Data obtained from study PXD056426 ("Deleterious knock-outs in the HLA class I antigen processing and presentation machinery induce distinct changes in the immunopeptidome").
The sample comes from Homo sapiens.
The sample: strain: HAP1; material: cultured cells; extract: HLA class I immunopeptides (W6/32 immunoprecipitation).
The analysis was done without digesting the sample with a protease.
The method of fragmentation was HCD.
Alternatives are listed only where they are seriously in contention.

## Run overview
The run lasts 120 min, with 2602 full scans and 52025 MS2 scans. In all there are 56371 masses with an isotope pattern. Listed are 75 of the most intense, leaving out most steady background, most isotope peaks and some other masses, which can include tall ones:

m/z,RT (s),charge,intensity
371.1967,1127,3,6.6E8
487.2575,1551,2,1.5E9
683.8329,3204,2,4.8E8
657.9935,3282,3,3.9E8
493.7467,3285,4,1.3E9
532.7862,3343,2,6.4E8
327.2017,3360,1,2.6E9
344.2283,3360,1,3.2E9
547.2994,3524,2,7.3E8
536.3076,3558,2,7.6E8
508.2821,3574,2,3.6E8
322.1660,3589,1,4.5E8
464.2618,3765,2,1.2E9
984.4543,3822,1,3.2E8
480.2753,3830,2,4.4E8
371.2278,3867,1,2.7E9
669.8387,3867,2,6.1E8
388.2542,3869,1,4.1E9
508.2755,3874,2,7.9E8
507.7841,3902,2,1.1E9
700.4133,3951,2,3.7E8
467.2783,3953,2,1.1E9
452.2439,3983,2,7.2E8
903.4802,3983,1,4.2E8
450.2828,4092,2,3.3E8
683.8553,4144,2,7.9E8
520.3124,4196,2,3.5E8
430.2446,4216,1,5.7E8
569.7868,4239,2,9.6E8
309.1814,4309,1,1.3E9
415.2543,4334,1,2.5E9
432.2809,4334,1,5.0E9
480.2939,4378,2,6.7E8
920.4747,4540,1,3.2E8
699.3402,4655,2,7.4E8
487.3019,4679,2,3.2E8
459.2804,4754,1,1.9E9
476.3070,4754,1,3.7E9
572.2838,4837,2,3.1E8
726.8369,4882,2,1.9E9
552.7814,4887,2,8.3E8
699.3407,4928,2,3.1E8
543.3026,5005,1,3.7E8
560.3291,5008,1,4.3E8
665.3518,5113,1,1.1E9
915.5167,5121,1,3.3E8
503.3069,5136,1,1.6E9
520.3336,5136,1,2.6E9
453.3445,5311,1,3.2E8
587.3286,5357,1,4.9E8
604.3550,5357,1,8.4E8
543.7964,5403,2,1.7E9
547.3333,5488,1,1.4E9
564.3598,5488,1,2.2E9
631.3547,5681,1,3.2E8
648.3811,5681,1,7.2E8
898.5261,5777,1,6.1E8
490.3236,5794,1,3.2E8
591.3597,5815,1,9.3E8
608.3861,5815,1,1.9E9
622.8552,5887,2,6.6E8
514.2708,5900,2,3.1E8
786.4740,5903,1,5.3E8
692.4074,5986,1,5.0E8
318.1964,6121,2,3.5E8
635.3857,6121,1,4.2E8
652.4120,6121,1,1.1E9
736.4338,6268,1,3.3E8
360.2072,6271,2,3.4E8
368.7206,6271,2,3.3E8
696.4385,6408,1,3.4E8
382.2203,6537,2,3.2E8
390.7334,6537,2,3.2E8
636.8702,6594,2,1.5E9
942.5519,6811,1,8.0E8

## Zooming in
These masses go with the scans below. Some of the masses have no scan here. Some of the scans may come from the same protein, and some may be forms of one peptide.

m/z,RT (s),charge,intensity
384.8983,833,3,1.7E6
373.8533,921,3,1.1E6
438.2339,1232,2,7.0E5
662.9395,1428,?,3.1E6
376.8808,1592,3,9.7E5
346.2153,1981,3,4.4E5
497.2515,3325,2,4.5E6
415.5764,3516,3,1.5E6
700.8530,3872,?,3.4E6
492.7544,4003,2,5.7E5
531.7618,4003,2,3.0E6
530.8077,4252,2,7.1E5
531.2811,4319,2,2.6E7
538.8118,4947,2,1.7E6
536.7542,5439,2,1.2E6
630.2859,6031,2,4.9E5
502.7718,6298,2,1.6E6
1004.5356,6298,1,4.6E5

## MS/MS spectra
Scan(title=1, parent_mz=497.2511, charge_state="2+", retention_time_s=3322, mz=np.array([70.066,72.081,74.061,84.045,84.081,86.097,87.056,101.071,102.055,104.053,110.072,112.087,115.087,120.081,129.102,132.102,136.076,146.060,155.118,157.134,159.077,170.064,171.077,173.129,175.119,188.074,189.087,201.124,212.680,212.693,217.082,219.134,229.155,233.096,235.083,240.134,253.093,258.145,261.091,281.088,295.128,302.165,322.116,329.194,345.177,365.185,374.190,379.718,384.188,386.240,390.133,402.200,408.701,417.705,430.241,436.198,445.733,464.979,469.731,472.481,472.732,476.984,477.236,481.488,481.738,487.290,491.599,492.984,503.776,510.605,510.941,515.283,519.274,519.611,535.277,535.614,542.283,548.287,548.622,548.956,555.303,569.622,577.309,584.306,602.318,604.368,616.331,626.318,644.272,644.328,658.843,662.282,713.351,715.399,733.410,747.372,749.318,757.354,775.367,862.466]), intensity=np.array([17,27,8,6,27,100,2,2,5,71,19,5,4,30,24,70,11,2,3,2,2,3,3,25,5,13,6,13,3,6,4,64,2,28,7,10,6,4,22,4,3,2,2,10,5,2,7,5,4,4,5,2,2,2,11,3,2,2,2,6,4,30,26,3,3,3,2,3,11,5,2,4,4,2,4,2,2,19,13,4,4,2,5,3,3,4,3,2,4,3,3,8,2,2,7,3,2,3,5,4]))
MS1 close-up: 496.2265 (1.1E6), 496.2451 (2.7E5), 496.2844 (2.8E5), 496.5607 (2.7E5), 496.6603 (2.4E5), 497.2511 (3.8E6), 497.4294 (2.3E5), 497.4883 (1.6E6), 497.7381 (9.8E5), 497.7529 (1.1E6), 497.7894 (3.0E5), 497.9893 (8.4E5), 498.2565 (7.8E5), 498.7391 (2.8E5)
Fragment annotation:
y1 +L	132.102
y2 +S	219.134
y6	604.368
y7 +E	733.410
b2 +ME	261.091
b3 +E	390.133
b6 +KGS	662.282
b7 +I	775.367
y2-18	201.124
y7-18	715.399
b6-18	644.272
b7-18	757.354
a2	233.096
a7	747.372
internal EK-18	240.134
internal EK	258.145
internal GSIS	345.177
internal KGSI	386.240
internal EKGS	402.200
immonium E-18	84.045
immonium K-17	84.081
immonium L/I	86.097
immonium E	102.055
immonium M	104.053
First choice: MEEKGSISL
Chance of being right: 0.99
Protein: Probable E3 ubiquitin-protein ligase HERC1 (HERC1, Q15751)

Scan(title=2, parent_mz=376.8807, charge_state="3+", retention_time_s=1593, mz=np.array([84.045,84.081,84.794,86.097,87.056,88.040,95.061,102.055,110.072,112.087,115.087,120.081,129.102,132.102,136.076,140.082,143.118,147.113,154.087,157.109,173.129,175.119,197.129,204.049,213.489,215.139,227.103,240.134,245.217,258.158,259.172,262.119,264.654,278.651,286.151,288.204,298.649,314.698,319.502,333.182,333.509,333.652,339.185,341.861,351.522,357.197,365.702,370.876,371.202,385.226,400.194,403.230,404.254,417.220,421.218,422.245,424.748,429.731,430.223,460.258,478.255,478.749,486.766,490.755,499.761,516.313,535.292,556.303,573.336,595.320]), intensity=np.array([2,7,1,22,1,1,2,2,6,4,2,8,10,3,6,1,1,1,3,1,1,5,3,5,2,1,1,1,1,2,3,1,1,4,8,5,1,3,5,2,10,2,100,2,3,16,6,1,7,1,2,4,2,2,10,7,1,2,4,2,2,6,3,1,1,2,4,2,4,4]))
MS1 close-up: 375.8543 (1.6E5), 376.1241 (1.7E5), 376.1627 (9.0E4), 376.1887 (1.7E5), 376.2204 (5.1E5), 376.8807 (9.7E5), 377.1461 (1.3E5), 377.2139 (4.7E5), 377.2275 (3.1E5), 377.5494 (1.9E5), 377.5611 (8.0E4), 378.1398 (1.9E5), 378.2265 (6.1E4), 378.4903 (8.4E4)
Fragment annotation:
y1 +L	132.102
y2 +R	288.204
y3 +D	403.230
y4 +L	516.313
y5 +G	573.336
y7^2 +NR	422.245
y8^2 +E	486.766
b2 +RE	286.151
b3 +N	400.194
b4^2 +R	278.651
b7^2 +GLD	421.218
y8-17^2	478.255
b5-17^2	298.649
b8-17^2	490.755
a2	258.158
precursor-18^3	370.876
precursor-17^3	371.202
immonium E-18	84.045
immonium L/I	86.097
immonium N	87.056
immonium D	88.040
immonium E	102.055
immonium R-17	112.087
First choice: RENRGLDRL
Chance of being right: 0.99
Protein: Hexokinase-1 (HK1, P19367)

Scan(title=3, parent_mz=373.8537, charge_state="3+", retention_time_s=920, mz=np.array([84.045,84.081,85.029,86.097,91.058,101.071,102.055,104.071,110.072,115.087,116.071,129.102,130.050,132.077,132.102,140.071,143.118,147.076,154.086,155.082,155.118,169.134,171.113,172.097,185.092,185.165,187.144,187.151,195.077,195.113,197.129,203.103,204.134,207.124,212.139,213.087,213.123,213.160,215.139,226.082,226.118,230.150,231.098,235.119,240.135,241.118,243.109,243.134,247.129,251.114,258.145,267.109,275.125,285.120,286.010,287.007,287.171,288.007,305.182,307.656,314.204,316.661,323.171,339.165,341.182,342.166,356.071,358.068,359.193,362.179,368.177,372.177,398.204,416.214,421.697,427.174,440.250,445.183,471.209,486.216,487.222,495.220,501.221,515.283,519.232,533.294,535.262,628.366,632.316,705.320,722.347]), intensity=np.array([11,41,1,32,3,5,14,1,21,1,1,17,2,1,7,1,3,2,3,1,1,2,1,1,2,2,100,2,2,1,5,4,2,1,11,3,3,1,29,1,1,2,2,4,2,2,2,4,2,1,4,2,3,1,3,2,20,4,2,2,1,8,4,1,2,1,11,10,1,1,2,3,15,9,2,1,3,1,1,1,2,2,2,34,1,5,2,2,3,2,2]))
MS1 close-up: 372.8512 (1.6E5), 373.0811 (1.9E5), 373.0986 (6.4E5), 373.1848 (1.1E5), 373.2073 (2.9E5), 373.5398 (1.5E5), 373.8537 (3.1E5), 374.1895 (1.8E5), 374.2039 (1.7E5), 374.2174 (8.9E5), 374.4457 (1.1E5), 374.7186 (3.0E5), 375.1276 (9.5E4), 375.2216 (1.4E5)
Fragment annotation:
y1 +L	132.102
y3 +HE	398.204
y4 +H	535.262
y5 +P	632.316
y5^2	316.661
b2 +KE	258.145
b3 +T	359.193
b6 +EPH	722.347
y2-18	243.134
y5-18^2	307.656
y6-18^2	372.177
y8-18^2	487.222
b2-18	240.135
b2-17	241.118
b3-18	341.182
b3-17	342.166
b4-17	471.209
b6-17	705.320
b7-17^2	421.697
b8-17^2	486.216
a2	230.150
precursor-17^3	368.177
internal EPHH	501.221
immonium E-18	84.045
immonium K-17	84.081
immonium L/I	86.097
immonium E	102.055
immonium H	110.072
First choice: KETEPHHEL
Chance of being right: 0.99
Protein: Mitogen-activated protein kinase kinase kinase kinase 3 (MAP4K3, Q8IVH8)

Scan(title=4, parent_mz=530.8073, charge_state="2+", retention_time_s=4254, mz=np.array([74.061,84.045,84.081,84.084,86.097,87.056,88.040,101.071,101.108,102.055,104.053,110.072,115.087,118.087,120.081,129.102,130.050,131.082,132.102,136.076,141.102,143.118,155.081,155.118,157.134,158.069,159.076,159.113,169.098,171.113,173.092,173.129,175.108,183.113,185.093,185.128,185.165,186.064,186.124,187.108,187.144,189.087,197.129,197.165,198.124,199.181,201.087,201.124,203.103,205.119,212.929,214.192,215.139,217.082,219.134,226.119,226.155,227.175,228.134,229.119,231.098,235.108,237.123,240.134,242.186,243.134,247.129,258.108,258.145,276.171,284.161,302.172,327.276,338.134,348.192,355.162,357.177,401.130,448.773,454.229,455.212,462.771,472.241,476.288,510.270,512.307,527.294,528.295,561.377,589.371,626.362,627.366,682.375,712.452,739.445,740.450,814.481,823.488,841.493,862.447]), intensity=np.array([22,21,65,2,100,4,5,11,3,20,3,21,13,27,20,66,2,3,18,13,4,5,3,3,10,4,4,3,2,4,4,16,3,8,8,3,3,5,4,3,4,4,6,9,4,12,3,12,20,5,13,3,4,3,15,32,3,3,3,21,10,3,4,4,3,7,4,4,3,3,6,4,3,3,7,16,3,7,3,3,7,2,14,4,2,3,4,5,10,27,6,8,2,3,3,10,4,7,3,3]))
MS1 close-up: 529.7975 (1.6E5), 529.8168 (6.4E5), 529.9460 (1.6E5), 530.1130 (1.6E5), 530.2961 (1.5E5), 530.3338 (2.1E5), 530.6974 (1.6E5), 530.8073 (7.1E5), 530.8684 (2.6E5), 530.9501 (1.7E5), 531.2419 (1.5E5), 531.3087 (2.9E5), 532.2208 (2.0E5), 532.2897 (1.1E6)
Fragment annotation:
y1 +V	118.087
y2 +E	247.129
y4 +PQ	472.241
b2 +KI	242.186
b4 +YA	476.288
b5 +I	589.371
b7 +PQ	814.481
y2-18	229.119
y3-18	357.177
y4-18	454.229
y4-17	455.212
a1	101.108
a2	214.192
a5	561.377
internal IYA	348.192
internal PQE	355.162
immonium E-18	84.045
immonium K-17	84.081
immonium L/I	86.097
immonium Q	101.071
immonium E	102.055
immonium Y	136.076
First choice: KIYAIPQEV
Chance of being right: 0.99
Protein: Hexokinase-2 (HK2, P52789)

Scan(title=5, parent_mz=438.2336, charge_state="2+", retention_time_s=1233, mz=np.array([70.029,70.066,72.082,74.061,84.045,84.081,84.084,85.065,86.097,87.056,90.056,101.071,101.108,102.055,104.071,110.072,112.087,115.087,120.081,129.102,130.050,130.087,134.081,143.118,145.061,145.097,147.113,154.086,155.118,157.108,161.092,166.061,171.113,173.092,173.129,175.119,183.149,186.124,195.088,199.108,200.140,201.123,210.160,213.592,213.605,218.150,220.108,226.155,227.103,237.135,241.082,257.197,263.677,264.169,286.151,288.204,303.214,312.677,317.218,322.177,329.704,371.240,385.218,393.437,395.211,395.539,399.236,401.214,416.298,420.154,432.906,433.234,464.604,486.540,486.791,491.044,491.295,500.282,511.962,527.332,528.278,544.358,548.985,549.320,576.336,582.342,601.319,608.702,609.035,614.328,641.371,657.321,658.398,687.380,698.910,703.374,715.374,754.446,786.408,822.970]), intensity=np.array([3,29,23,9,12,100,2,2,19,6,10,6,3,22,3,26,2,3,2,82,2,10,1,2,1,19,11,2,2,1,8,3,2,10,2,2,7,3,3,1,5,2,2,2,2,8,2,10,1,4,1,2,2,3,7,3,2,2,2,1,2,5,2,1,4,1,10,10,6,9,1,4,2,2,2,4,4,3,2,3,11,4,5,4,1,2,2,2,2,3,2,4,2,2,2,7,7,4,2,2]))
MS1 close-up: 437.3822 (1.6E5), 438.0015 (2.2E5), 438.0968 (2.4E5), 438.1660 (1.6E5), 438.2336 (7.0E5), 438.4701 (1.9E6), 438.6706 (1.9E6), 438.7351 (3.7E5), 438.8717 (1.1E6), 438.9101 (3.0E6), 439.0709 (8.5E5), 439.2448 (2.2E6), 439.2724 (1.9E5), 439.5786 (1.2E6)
Fragment annotation:
y1 +A	90.056
y2 +A	161.092
y7	703.374
b2 +TA	173.092
b7	715.374
b8 +A	786.408
a1	74.061
a2	145.097
a7	687.380
immonium E-18	84.045
immonium L/I	86.097
immonium E	102.055
immonium R-17	112.087
First choice: TAIRSGEAA
Chance of being right: 0.75
Not ruled out: something else (prob. 0.25)
Protein: Cordon-bleu protein-like 1 (COBLL1, Q53SF7), if the peptide is right

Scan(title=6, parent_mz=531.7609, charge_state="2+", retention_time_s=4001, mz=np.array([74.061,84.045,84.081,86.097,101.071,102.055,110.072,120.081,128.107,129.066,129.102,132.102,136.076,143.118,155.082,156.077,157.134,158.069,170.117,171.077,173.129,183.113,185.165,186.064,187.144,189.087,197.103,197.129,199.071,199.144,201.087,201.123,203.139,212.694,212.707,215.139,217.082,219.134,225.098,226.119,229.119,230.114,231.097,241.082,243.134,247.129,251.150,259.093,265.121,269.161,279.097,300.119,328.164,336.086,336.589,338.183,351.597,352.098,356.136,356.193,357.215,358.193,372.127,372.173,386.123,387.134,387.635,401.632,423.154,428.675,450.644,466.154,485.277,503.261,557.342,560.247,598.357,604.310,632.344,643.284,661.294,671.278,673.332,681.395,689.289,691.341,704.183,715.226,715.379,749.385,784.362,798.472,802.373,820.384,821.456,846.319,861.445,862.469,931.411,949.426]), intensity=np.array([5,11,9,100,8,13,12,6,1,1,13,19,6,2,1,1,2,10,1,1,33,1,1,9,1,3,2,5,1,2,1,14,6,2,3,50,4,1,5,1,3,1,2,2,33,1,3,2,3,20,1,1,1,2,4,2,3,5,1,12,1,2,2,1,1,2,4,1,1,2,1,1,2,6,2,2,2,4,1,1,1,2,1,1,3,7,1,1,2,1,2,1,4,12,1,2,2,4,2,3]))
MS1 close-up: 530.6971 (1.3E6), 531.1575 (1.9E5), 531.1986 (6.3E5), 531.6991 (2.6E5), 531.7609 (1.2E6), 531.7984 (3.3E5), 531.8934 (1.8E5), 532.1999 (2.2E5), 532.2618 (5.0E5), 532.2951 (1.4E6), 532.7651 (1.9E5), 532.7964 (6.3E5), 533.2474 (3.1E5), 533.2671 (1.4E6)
Fragment annotation:
y1 +L	132.102
y2 +H	269.161
y3 +S	356.193
y4 +F	503.261
y5 +T	604.310
y6 +S	691.341
y7 +E	820.384
y8 +E	949.426
b2 +LE	243.134
b3 +E	372.173
b8	931.411
y2-18	251.150
y3-18	338.183
y6-18	673.332
y7-18	802.373
a2	215.139
internal ST-18	171.077
internal ST	189.087
internal SH-28	197.103
internal ES-18	199.071
internal ES	217.082
internal SH	225.098
internal EE-28	231.097
internal EE-18	241.082
internal EE	259.093
immonium T	74.061
immonium E-18	84.045
immonium L/I	86.097
immonium E	102.055
immonium H	110.072
immonium F	120.081
First choice: LEESTFSHL
Chance of being right: 0.99
Protein: Probable E3 ubiquitin-protein ligase HERC1 (HERC1, Q15751)

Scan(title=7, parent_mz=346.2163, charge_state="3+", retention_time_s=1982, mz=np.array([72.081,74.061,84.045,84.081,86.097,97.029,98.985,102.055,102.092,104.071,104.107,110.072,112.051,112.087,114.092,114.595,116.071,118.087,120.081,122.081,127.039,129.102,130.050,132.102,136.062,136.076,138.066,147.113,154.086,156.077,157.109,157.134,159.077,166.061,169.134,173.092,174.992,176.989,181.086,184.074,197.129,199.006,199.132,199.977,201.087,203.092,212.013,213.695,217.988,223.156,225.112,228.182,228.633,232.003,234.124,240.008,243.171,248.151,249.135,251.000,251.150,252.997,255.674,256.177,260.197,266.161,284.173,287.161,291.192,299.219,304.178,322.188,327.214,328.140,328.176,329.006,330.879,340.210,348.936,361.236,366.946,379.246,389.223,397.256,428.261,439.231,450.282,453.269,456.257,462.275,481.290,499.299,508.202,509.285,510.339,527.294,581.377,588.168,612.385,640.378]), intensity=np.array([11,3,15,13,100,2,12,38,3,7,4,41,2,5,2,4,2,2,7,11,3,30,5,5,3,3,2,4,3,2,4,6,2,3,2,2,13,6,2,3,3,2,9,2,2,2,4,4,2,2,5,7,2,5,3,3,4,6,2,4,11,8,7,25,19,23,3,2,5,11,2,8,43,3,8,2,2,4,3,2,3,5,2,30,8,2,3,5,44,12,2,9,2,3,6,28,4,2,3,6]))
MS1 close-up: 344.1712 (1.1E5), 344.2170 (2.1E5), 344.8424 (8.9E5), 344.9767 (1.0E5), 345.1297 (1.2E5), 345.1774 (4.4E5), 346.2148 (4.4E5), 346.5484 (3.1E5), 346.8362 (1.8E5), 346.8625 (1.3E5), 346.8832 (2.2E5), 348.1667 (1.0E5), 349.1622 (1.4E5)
Fragment annotation:
y1 +L	132.102
y2 +K	260.197
y3 +H	397.256
y3^2	199.132
y4 +L	510.339
y4^2	255.674
y5 +A	581.377
y5^2	291.192
b2 +RV	256.177
b3 +A	327.214
b4 +E	456.257
b4^2	228.633
b5 +A	527.294
b6 +L	640.378
b7^2 +H	389.223
b8^2 +K	453.269
y1-18	114.092
y2-17	243.171
y3-18	379.246
b2-17^2	120.081
b4-17	439.231
b5-18	509.285
a2	228.182
a3	299.219
a4	428.261
a5	499.299
a6	612.385
precursor-18^3	340.210
internal AE-28	173.092
internal AE	201.087
internal LH-28	223.156
internal LH	251.150
internal HK	266.161
internal ALH	322.188
internal ALHK	450.282
immonium V	72.081
immonium E-18	84.045
immonium K-17	84.081
immonium L/I	86.097
immonium E	102.055
immonium H	110.072
immonium R-17	112.087
First choice: RVAEALHKL
Chance of being right: 0.99
Protein: Putative monooxygenase p33MONOX (KIAA1191, Q96A73)

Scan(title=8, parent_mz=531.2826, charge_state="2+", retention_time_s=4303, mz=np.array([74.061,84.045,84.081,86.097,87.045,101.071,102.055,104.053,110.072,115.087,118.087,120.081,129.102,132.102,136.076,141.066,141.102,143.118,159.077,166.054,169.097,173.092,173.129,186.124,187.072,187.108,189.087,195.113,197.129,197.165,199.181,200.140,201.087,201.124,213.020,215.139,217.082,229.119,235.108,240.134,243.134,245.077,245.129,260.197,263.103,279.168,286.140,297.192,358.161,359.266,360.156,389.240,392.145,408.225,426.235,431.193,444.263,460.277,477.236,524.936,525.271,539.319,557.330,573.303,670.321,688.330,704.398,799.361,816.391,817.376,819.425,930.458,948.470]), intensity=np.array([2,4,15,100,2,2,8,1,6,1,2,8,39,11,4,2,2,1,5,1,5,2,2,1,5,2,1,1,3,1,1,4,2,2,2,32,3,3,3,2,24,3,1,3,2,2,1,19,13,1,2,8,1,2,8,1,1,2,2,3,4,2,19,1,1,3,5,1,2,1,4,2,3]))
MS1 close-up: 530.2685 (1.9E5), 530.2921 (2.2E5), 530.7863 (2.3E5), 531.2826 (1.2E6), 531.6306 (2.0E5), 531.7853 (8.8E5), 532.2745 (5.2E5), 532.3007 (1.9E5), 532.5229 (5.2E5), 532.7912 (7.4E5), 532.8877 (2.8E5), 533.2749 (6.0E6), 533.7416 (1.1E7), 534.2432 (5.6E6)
Fragment annotation:
y1 +L	132.102
y3 +KE	389.240
y4 +A	460.277
y5 +P	557.330
y5^2	279.168
y6 +F	704.398
y7 +D	819.425
y8 +E	948.470
b2 +IE	243.134
b3 +D	358.161
b8	930.458
y5-18	539.319
a2	215.139
internal PA-28	141.102
internal PA	169.097
internal AK	200.140
internal ED-28	217.082
internal DF-28	235.108
internal ED	245.077
internal FP	245.129
internal DF	263.103
internal PAK	297.192
internal DFP	360.156
internal EDF	392.145
internal PAKE	426.235
internal DFPA	431.193
internal FPAK	444.263
immonium E-18	84.045
immonium K-17	84.081
immonium L/I	86.097
immonium E	102.055
immonium F	120.081
First choice: IEDFPAKEL
Chance of being right: 0.99
Protein: Sphingomyelin phosphodiesterase 4 (SMPD4, Q9NXE4)

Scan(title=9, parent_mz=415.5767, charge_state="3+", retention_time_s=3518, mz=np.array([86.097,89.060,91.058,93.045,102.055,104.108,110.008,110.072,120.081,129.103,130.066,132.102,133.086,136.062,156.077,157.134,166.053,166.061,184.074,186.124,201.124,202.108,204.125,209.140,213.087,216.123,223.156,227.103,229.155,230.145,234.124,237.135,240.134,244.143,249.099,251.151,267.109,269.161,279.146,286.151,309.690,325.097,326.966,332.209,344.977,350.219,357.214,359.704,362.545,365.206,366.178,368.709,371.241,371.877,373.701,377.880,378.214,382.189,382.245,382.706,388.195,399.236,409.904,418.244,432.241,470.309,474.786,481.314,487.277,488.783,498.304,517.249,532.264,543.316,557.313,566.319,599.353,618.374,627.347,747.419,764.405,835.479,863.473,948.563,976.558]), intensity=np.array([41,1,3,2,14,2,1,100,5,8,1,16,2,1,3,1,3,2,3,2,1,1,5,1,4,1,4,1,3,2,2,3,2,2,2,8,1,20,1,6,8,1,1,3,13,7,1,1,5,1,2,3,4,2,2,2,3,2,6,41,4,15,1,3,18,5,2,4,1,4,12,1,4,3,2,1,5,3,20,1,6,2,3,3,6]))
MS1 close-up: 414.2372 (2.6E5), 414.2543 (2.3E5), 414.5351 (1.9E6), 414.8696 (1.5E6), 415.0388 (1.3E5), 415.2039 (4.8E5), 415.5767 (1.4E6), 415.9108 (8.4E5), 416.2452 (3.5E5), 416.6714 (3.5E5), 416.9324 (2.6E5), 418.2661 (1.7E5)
Fragment annotation:
y1 +L	132.102
y2 +H	269.161
y3 +I	382.245
y4 +V	481.314
y5 +H	618.374
y5^2	309.690
y6 +E	747.419
b2 +RE	286.151
b3 +I	399.236
b4 +V	498.304
b5 +E	627.347
b6 +H	764.405
b6^2	382.706
b7 +V	863.473
b7^2	432.241
b8 +I	976.558
b8^2	488.783
b9^2 +H	557.313
y2-18	251.151
y6-18^2	365.206
b6-18^2	373.701
a3	371.241
a4	470.309
a5	599.353
a7	835.479
a8	948.563
precursor-17^3	409.904
internal HV-28	209.140
internal HV	237.135
internal EH-18	249.099
internal EH	267.109
internal HVI	350.219
internal VEH	366.178
internal HVIH	487.277
immonium L/I	86.097
immonium E	102.055
immonium H	110.072
First choice: REIVEHVIHL
Chance of being right: 0.99
Protein: Hydroxylysine kinase (HYKK, A2RU49)

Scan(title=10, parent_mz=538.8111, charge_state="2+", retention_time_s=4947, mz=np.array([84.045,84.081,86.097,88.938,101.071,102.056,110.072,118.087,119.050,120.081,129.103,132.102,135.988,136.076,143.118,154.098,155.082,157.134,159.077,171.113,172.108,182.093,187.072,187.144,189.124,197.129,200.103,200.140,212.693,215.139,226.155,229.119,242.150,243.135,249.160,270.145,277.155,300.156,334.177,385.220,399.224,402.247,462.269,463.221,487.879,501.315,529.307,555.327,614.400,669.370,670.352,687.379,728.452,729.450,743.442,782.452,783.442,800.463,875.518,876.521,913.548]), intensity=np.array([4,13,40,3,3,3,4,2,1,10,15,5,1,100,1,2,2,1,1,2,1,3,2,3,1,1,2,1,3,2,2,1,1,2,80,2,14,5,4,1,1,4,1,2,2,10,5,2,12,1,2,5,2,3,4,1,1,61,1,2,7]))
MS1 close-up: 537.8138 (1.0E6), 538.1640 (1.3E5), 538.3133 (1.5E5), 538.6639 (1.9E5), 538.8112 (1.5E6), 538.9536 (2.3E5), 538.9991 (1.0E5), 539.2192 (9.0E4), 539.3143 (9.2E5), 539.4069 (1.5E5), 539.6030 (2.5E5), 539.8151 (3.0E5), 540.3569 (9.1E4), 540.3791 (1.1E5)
Fragment annotation:
y1 +I	132.102
y3 +RN	402.247
y4 +V	501.315
y5 +I	614.400
y6 +E	743.442
y7 +G	800.463
y8 +L	913.548
b2 +YL	277.155
b3 +G	334.177
b4 +E	463.221
y2-17	229.119
y3-17	385.220
y7-18	782.452
y7-17	783.442
a2	249.160
internal LG-28	143.118
internal GE-28	159.077
internal LG	171.113
internal GE	187.072
internal EI-28	215.139
internal EI	243.135
internal LGE	300.156
internal GEIV	399.224
immonium E-18	84.045
immonium L/I	86.097
immonium E	102.056
immonium Y	136.076
First choice: YLGEIVRNI
Chance of being right: 0.99
Protein: Hexokinase-1 (HK1, P19367) (or a close relative)

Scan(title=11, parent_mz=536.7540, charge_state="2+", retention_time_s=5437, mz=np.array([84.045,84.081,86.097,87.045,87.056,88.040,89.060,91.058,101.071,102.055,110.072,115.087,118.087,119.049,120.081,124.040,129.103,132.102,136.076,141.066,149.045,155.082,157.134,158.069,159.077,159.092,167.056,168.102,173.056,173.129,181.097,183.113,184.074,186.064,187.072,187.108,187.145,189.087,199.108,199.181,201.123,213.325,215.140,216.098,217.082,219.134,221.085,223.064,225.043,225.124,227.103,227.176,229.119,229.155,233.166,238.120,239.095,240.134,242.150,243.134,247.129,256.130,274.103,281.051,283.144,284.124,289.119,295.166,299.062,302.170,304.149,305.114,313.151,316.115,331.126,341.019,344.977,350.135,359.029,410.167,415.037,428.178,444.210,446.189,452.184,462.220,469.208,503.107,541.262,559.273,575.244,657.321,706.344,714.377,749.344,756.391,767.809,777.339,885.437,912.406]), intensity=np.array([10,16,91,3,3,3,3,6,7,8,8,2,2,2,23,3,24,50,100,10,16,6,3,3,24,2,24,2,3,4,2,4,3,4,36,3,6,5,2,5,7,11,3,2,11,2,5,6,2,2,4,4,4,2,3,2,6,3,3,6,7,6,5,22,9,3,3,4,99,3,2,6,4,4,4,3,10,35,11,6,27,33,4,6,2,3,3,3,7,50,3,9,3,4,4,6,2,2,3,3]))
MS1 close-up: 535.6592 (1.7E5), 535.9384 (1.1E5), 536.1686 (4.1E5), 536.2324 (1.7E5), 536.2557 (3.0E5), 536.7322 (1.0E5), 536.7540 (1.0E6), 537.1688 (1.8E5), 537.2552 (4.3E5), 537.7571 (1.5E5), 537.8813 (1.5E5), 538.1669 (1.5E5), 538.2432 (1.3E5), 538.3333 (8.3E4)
Fragment annotation: none made
First choice: not identified

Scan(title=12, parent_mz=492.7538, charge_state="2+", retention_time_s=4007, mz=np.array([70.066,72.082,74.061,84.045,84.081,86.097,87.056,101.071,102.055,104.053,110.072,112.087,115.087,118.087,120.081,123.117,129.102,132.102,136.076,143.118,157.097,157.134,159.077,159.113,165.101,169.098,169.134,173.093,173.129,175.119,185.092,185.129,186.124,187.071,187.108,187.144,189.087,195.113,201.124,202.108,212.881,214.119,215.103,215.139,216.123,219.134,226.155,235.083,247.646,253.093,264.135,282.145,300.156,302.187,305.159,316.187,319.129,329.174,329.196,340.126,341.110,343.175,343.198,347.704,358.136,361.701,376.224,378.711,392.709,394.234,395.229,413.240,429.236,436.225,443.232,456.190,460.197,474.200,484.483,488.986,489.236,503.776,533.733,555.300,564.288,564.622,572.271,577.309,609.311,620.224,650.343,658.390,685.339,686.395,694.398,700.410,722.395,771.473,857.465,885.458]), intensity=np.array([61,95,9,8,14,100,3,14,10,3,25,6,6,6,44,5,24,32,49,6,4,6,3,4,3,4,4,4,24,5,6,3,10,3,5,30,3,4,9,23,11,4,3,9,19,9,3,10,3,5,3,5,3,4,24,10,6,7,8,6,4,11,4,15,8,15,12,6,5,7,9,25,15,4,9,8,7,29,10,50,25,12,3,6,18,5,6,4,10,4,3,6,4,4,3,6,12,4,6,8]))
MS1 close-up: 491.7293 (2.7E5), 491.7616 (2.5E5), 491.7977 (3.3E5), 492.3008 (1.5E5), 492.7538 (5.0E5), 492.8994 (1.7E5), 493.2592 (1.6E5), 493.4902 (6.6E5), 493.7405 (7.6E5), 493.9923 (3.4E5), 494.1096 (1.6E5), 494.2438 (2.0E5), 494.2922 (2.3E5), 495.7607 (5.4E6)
Fragment annotation:
y1 +L	132.102
y2 +S	219.134
y3 +P	316.187
y4 +P	413.240
b2 +TL	215.139
b3 +Q	343.198
b5 +ND	572.271
y2-18	201.124
y4-18	395.229
a1	74.061
a2	187.144
internal PPS-18	264.135
internal PPS	282.145
internal QND	358.136
immonium P	70.066
immonium Q-17	84.045
immonium L/I	86.097
immonium N	87.056
immonium Q	101.071
First choice: TLQNDPPSL
Chance of being right: 0.99
Protein: Serine/threonine-protein kinase OSR1 (OXSR1, O95747)

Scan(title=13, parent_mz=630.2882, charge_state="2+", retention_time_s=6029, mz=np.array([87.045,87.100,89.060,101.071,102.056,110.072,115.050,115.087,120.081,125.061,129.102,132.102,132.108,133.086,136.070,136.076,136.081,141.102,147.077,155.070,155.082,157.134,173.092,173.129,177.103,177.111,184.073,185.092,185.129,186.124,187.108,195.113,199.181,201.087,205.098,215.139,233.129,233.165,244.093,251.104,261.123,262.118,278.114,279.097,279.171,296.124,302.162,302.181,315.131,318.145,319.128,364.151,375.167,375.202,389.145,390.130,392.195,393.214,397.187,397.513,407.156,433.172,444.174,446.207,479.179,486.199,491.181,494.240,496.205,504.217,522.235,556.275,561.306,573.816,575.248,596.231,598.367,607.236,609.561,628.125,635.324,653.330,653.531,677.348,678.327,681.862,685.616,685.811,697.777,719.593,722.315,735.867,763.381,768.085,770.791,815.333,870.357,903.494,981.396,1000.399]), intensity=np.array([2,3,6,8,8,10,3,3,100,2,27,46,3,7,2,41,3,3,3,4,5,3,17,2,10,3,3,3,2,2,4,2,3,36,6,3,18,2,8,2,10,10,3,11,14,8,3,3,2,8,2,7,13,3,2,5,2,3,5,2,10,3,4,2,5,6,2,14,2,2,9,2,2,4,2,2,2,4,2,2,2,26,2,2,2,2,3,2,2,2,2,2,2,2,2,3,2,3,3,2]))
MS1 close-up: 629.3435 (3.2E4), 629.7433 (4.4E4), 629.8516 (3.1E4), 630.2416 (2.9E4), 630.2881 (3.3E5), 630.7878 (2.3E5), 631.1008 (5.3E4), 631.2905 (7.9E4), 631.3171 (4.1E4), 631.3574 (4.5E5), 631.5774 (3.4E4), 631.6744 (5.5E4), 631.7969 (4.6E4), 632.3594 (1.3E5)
Fragment annotation:
y1 +L	132.102
y2 +F	279.171
y4 +GG	393.214
y5 +Y	556.275
y6 +P	653.330
b2 +AE	201.087
b3 +Y	364.151
b4 +D	479.179
b5 +Q	607.236
b9	981.396
y4-18	375.202
a2	173.092
internal GG	115.050
internal GF-28	177.103
internal GF	205.098
internal PY-28	233.129
internal DQ	244.093
internal YD-28	251.104
internal PY	261.123
internal GGF	262.118
internal YGG	278.114
internal YD	279.097
internal PYG	318.145
internal PYGG	375.167
internal YDQ	407.156
internal QPYG	446.207
internal PYGGF	522.235
immonium Q	101.071
immonium E	102.056
immonium F	120.081
immonium Y	136.076
First choice: AEYDQPYGGFL
Chance of being right: 0.99
Protein: Cyclin-G-associated kinase (GAK, O14976)

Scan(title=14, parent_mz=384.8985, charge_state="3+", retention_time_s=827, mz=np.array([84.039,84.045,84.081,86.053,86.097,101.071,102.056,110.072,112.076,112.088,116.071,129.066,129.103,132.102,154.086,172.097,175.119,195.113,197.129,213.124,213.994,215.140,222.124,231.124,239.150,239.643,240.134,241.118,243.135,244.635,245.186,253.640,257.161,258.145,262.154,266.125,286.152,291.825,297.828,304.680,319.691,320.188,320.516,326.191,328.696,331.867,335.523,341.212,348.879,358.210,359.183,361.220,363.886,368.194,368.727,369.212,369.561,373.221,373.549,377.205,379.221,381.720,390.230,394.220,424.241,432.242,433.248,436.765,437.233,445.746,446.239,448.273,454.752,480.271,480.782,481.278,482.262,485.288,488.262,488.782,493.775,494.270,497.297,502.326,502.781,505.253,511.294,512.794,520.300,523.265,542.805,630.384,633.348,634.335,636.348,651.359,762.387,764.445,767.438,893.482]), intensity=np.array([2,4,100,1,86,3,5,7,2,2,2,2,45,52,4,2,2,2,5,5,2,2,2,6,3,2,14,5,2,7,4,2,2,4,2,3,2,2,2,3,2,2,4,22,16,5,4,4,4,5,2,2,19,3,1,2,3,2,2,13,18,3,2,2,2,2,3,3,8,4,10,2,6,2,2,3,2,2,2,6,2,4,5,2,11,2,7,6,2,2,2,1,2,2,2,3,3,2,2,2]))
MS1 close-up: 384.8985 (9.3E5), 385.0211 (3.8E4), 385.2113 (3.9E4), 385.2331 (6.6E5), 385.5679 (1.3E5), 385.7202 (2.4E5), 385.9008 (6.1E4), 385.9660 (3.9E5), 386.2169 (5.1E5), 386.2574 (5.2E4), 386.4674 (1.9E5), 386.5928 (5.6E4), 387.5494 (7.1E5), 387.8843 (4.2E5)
Fragment annotation:
y1 +L	132.102
y2 +L	245.186
y4 +KE	502.326
y5 +Q	630.384
y6 +H	767.438
y7^2 +K	448.273
y8^2 +E	512.794
b2 +KE	258.145
b4^2 +KH	262.154
b5 +Q	651.359
b6^2 +K	390.230
b7^2 +E	454.752
b8^2 +L	511.294
b2-18	240.134
b2-17	241.118
b3-17	369.212
b4-17^2	253.640
b5-18	633.348
b5-17	634.335
b6-17^2	381.720
b7-18^2	445.746
b7-17^2	446.239
b8-17^2	502.781
precursor-17^3	379.221
internal KHQ	394.220
internal EKHQ	523.265
immonium E-18	84.045
immonium K-17	84.081
immonium L/I	86.097
immonium Q	101.071
immonium E	102.056
immonium H	110.072
First choice: KEKHQKELL
Chance of being right: 0.99
Protein: RB1-inducible coiled-coil protein 1 (RB1CC1, Q8TDY2)

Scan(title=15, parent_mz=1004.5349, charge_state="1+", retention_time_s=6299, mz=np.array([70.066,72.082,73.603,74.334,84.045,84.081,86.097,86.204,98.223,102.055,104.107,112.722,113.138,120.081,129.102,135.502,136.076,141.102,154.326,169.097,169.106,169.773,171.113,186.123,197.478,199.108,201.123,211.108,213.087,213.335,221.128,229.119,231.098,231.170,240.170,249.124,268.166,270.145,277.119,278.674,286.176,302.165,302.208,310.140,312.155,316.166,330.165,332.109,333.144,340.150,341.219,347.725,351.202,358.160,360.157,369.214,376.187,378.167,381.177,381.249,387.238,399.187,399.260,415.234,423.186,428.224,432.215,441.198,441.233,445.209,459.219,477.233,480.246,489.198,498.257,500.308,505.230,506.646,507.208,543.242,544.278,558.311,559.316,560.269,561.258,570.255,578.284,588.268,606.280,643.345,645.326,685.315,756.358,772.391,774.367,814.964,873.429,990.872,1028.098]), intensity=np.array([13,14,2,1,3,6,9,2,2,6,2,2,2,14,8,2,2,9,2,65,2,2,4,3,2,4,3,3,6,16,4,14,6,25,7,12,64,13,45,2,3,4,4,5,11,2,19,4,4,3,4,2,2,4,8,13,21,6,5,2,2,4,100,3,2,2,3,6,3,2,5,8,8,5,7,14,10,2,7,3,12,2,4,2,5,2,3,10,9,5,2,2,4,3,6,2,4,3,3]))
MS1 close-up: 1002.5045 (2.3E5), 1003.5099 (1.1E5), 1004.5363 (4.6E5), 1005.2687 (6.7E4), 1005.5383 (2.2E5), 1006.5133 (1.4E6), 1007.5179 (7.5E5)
Fragment annotation:
y2 +VL	231.170
y3 +A	302.208
y4 +P	399.260
y5 +T	500.308
b2 +FE	277.119
b3 +V	376.187
b4 +E	505.230
b5 +T	606.280
b7 +PA	774.367
b8 +V	873.429
y4-18	381.249
b5-18	588.268
b6-18	685.315
b7-18	756.358
a2	249.124
a4	477.233
a5	578.284
internal PAV	268.166
internal TPA	270.145
internal VET-18	312.155
internal VET	330.165
internal EVE-18	340.150
internal EVE	358.160
internal TPAV	369.214
internal ETPA	399.187
immonium P	70.066
immonium V	72.082
immonium E-18	84.045
immonium L/I	86.097
immonium E	102.055
immonium F	120.081
First choice: FEVETPAVL
Chance of being right: 0.99
Protein: Cyclin-G-associated kinase (GAK, O14976)

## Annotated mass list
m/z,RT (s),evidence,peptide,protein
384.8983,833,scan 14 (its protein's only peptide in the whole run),KEKHQKELL,RB1CC1 (rests on one peptide)
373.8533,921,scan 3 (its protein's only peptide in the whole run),KETEPHHEL,MAP4K3 (rests on one peptide)
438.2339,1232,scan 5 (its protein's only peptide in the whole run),TAIRSGEAA (uncertain),"COBLL1, if the peptide is right (rests on one peptide)"
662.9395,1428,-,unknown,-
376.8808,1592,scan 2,RENRGLDRL,HK1
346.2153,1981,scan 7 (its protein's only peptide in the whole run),RVAEALHKL,KIAA1191 (rests on one peptide)
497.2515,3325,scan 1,MEEKGSISL,HERC1
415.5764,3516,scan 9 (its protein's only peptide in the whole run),REIVEHVIHL,HYKK (rests on one peptide)
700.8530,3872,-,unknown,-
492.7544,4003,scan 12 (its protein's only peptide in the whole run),TLQNDPPSL,OXSR1 (rests on one peptide)
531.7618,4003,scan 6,LEESTFSHL,HERC1
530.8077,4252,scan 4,KIYAIPQEV,HK2
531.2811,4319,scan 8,IEDFPAKEL,SMPD4
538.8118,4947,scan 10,YLGEIVRNI,HK1 (or a close relative)
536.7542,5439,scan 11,unknown,-
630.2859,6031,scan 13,AEYDQPYGGFL,GAK
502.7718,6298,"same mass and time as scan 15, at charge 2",FEVETPAVL,GAK
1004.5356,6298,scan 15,FEVETPAVL,GAK

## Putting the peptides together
- Scans 1 and 6: 2 peptides of Probable E3 ubiquitin-protein ligase HERC1 (HERC1, Q15751). These scans cover residues 753-761 and 1651-1659 of its 4861 residues.
- Scans 2 and 10: 2 peptides of Hexokinase-1 (HK1, P19367). These scans cover residues 749-757 and 846-854 of its 917 residues. 1 of the peptides could also come from a close relative.
- Scans 13 and 15: 2 peptides of Cyclin-G-associated kinase (GAK, O14976). These scans cover residues 365-375 and 863-871 of its 1311 residues.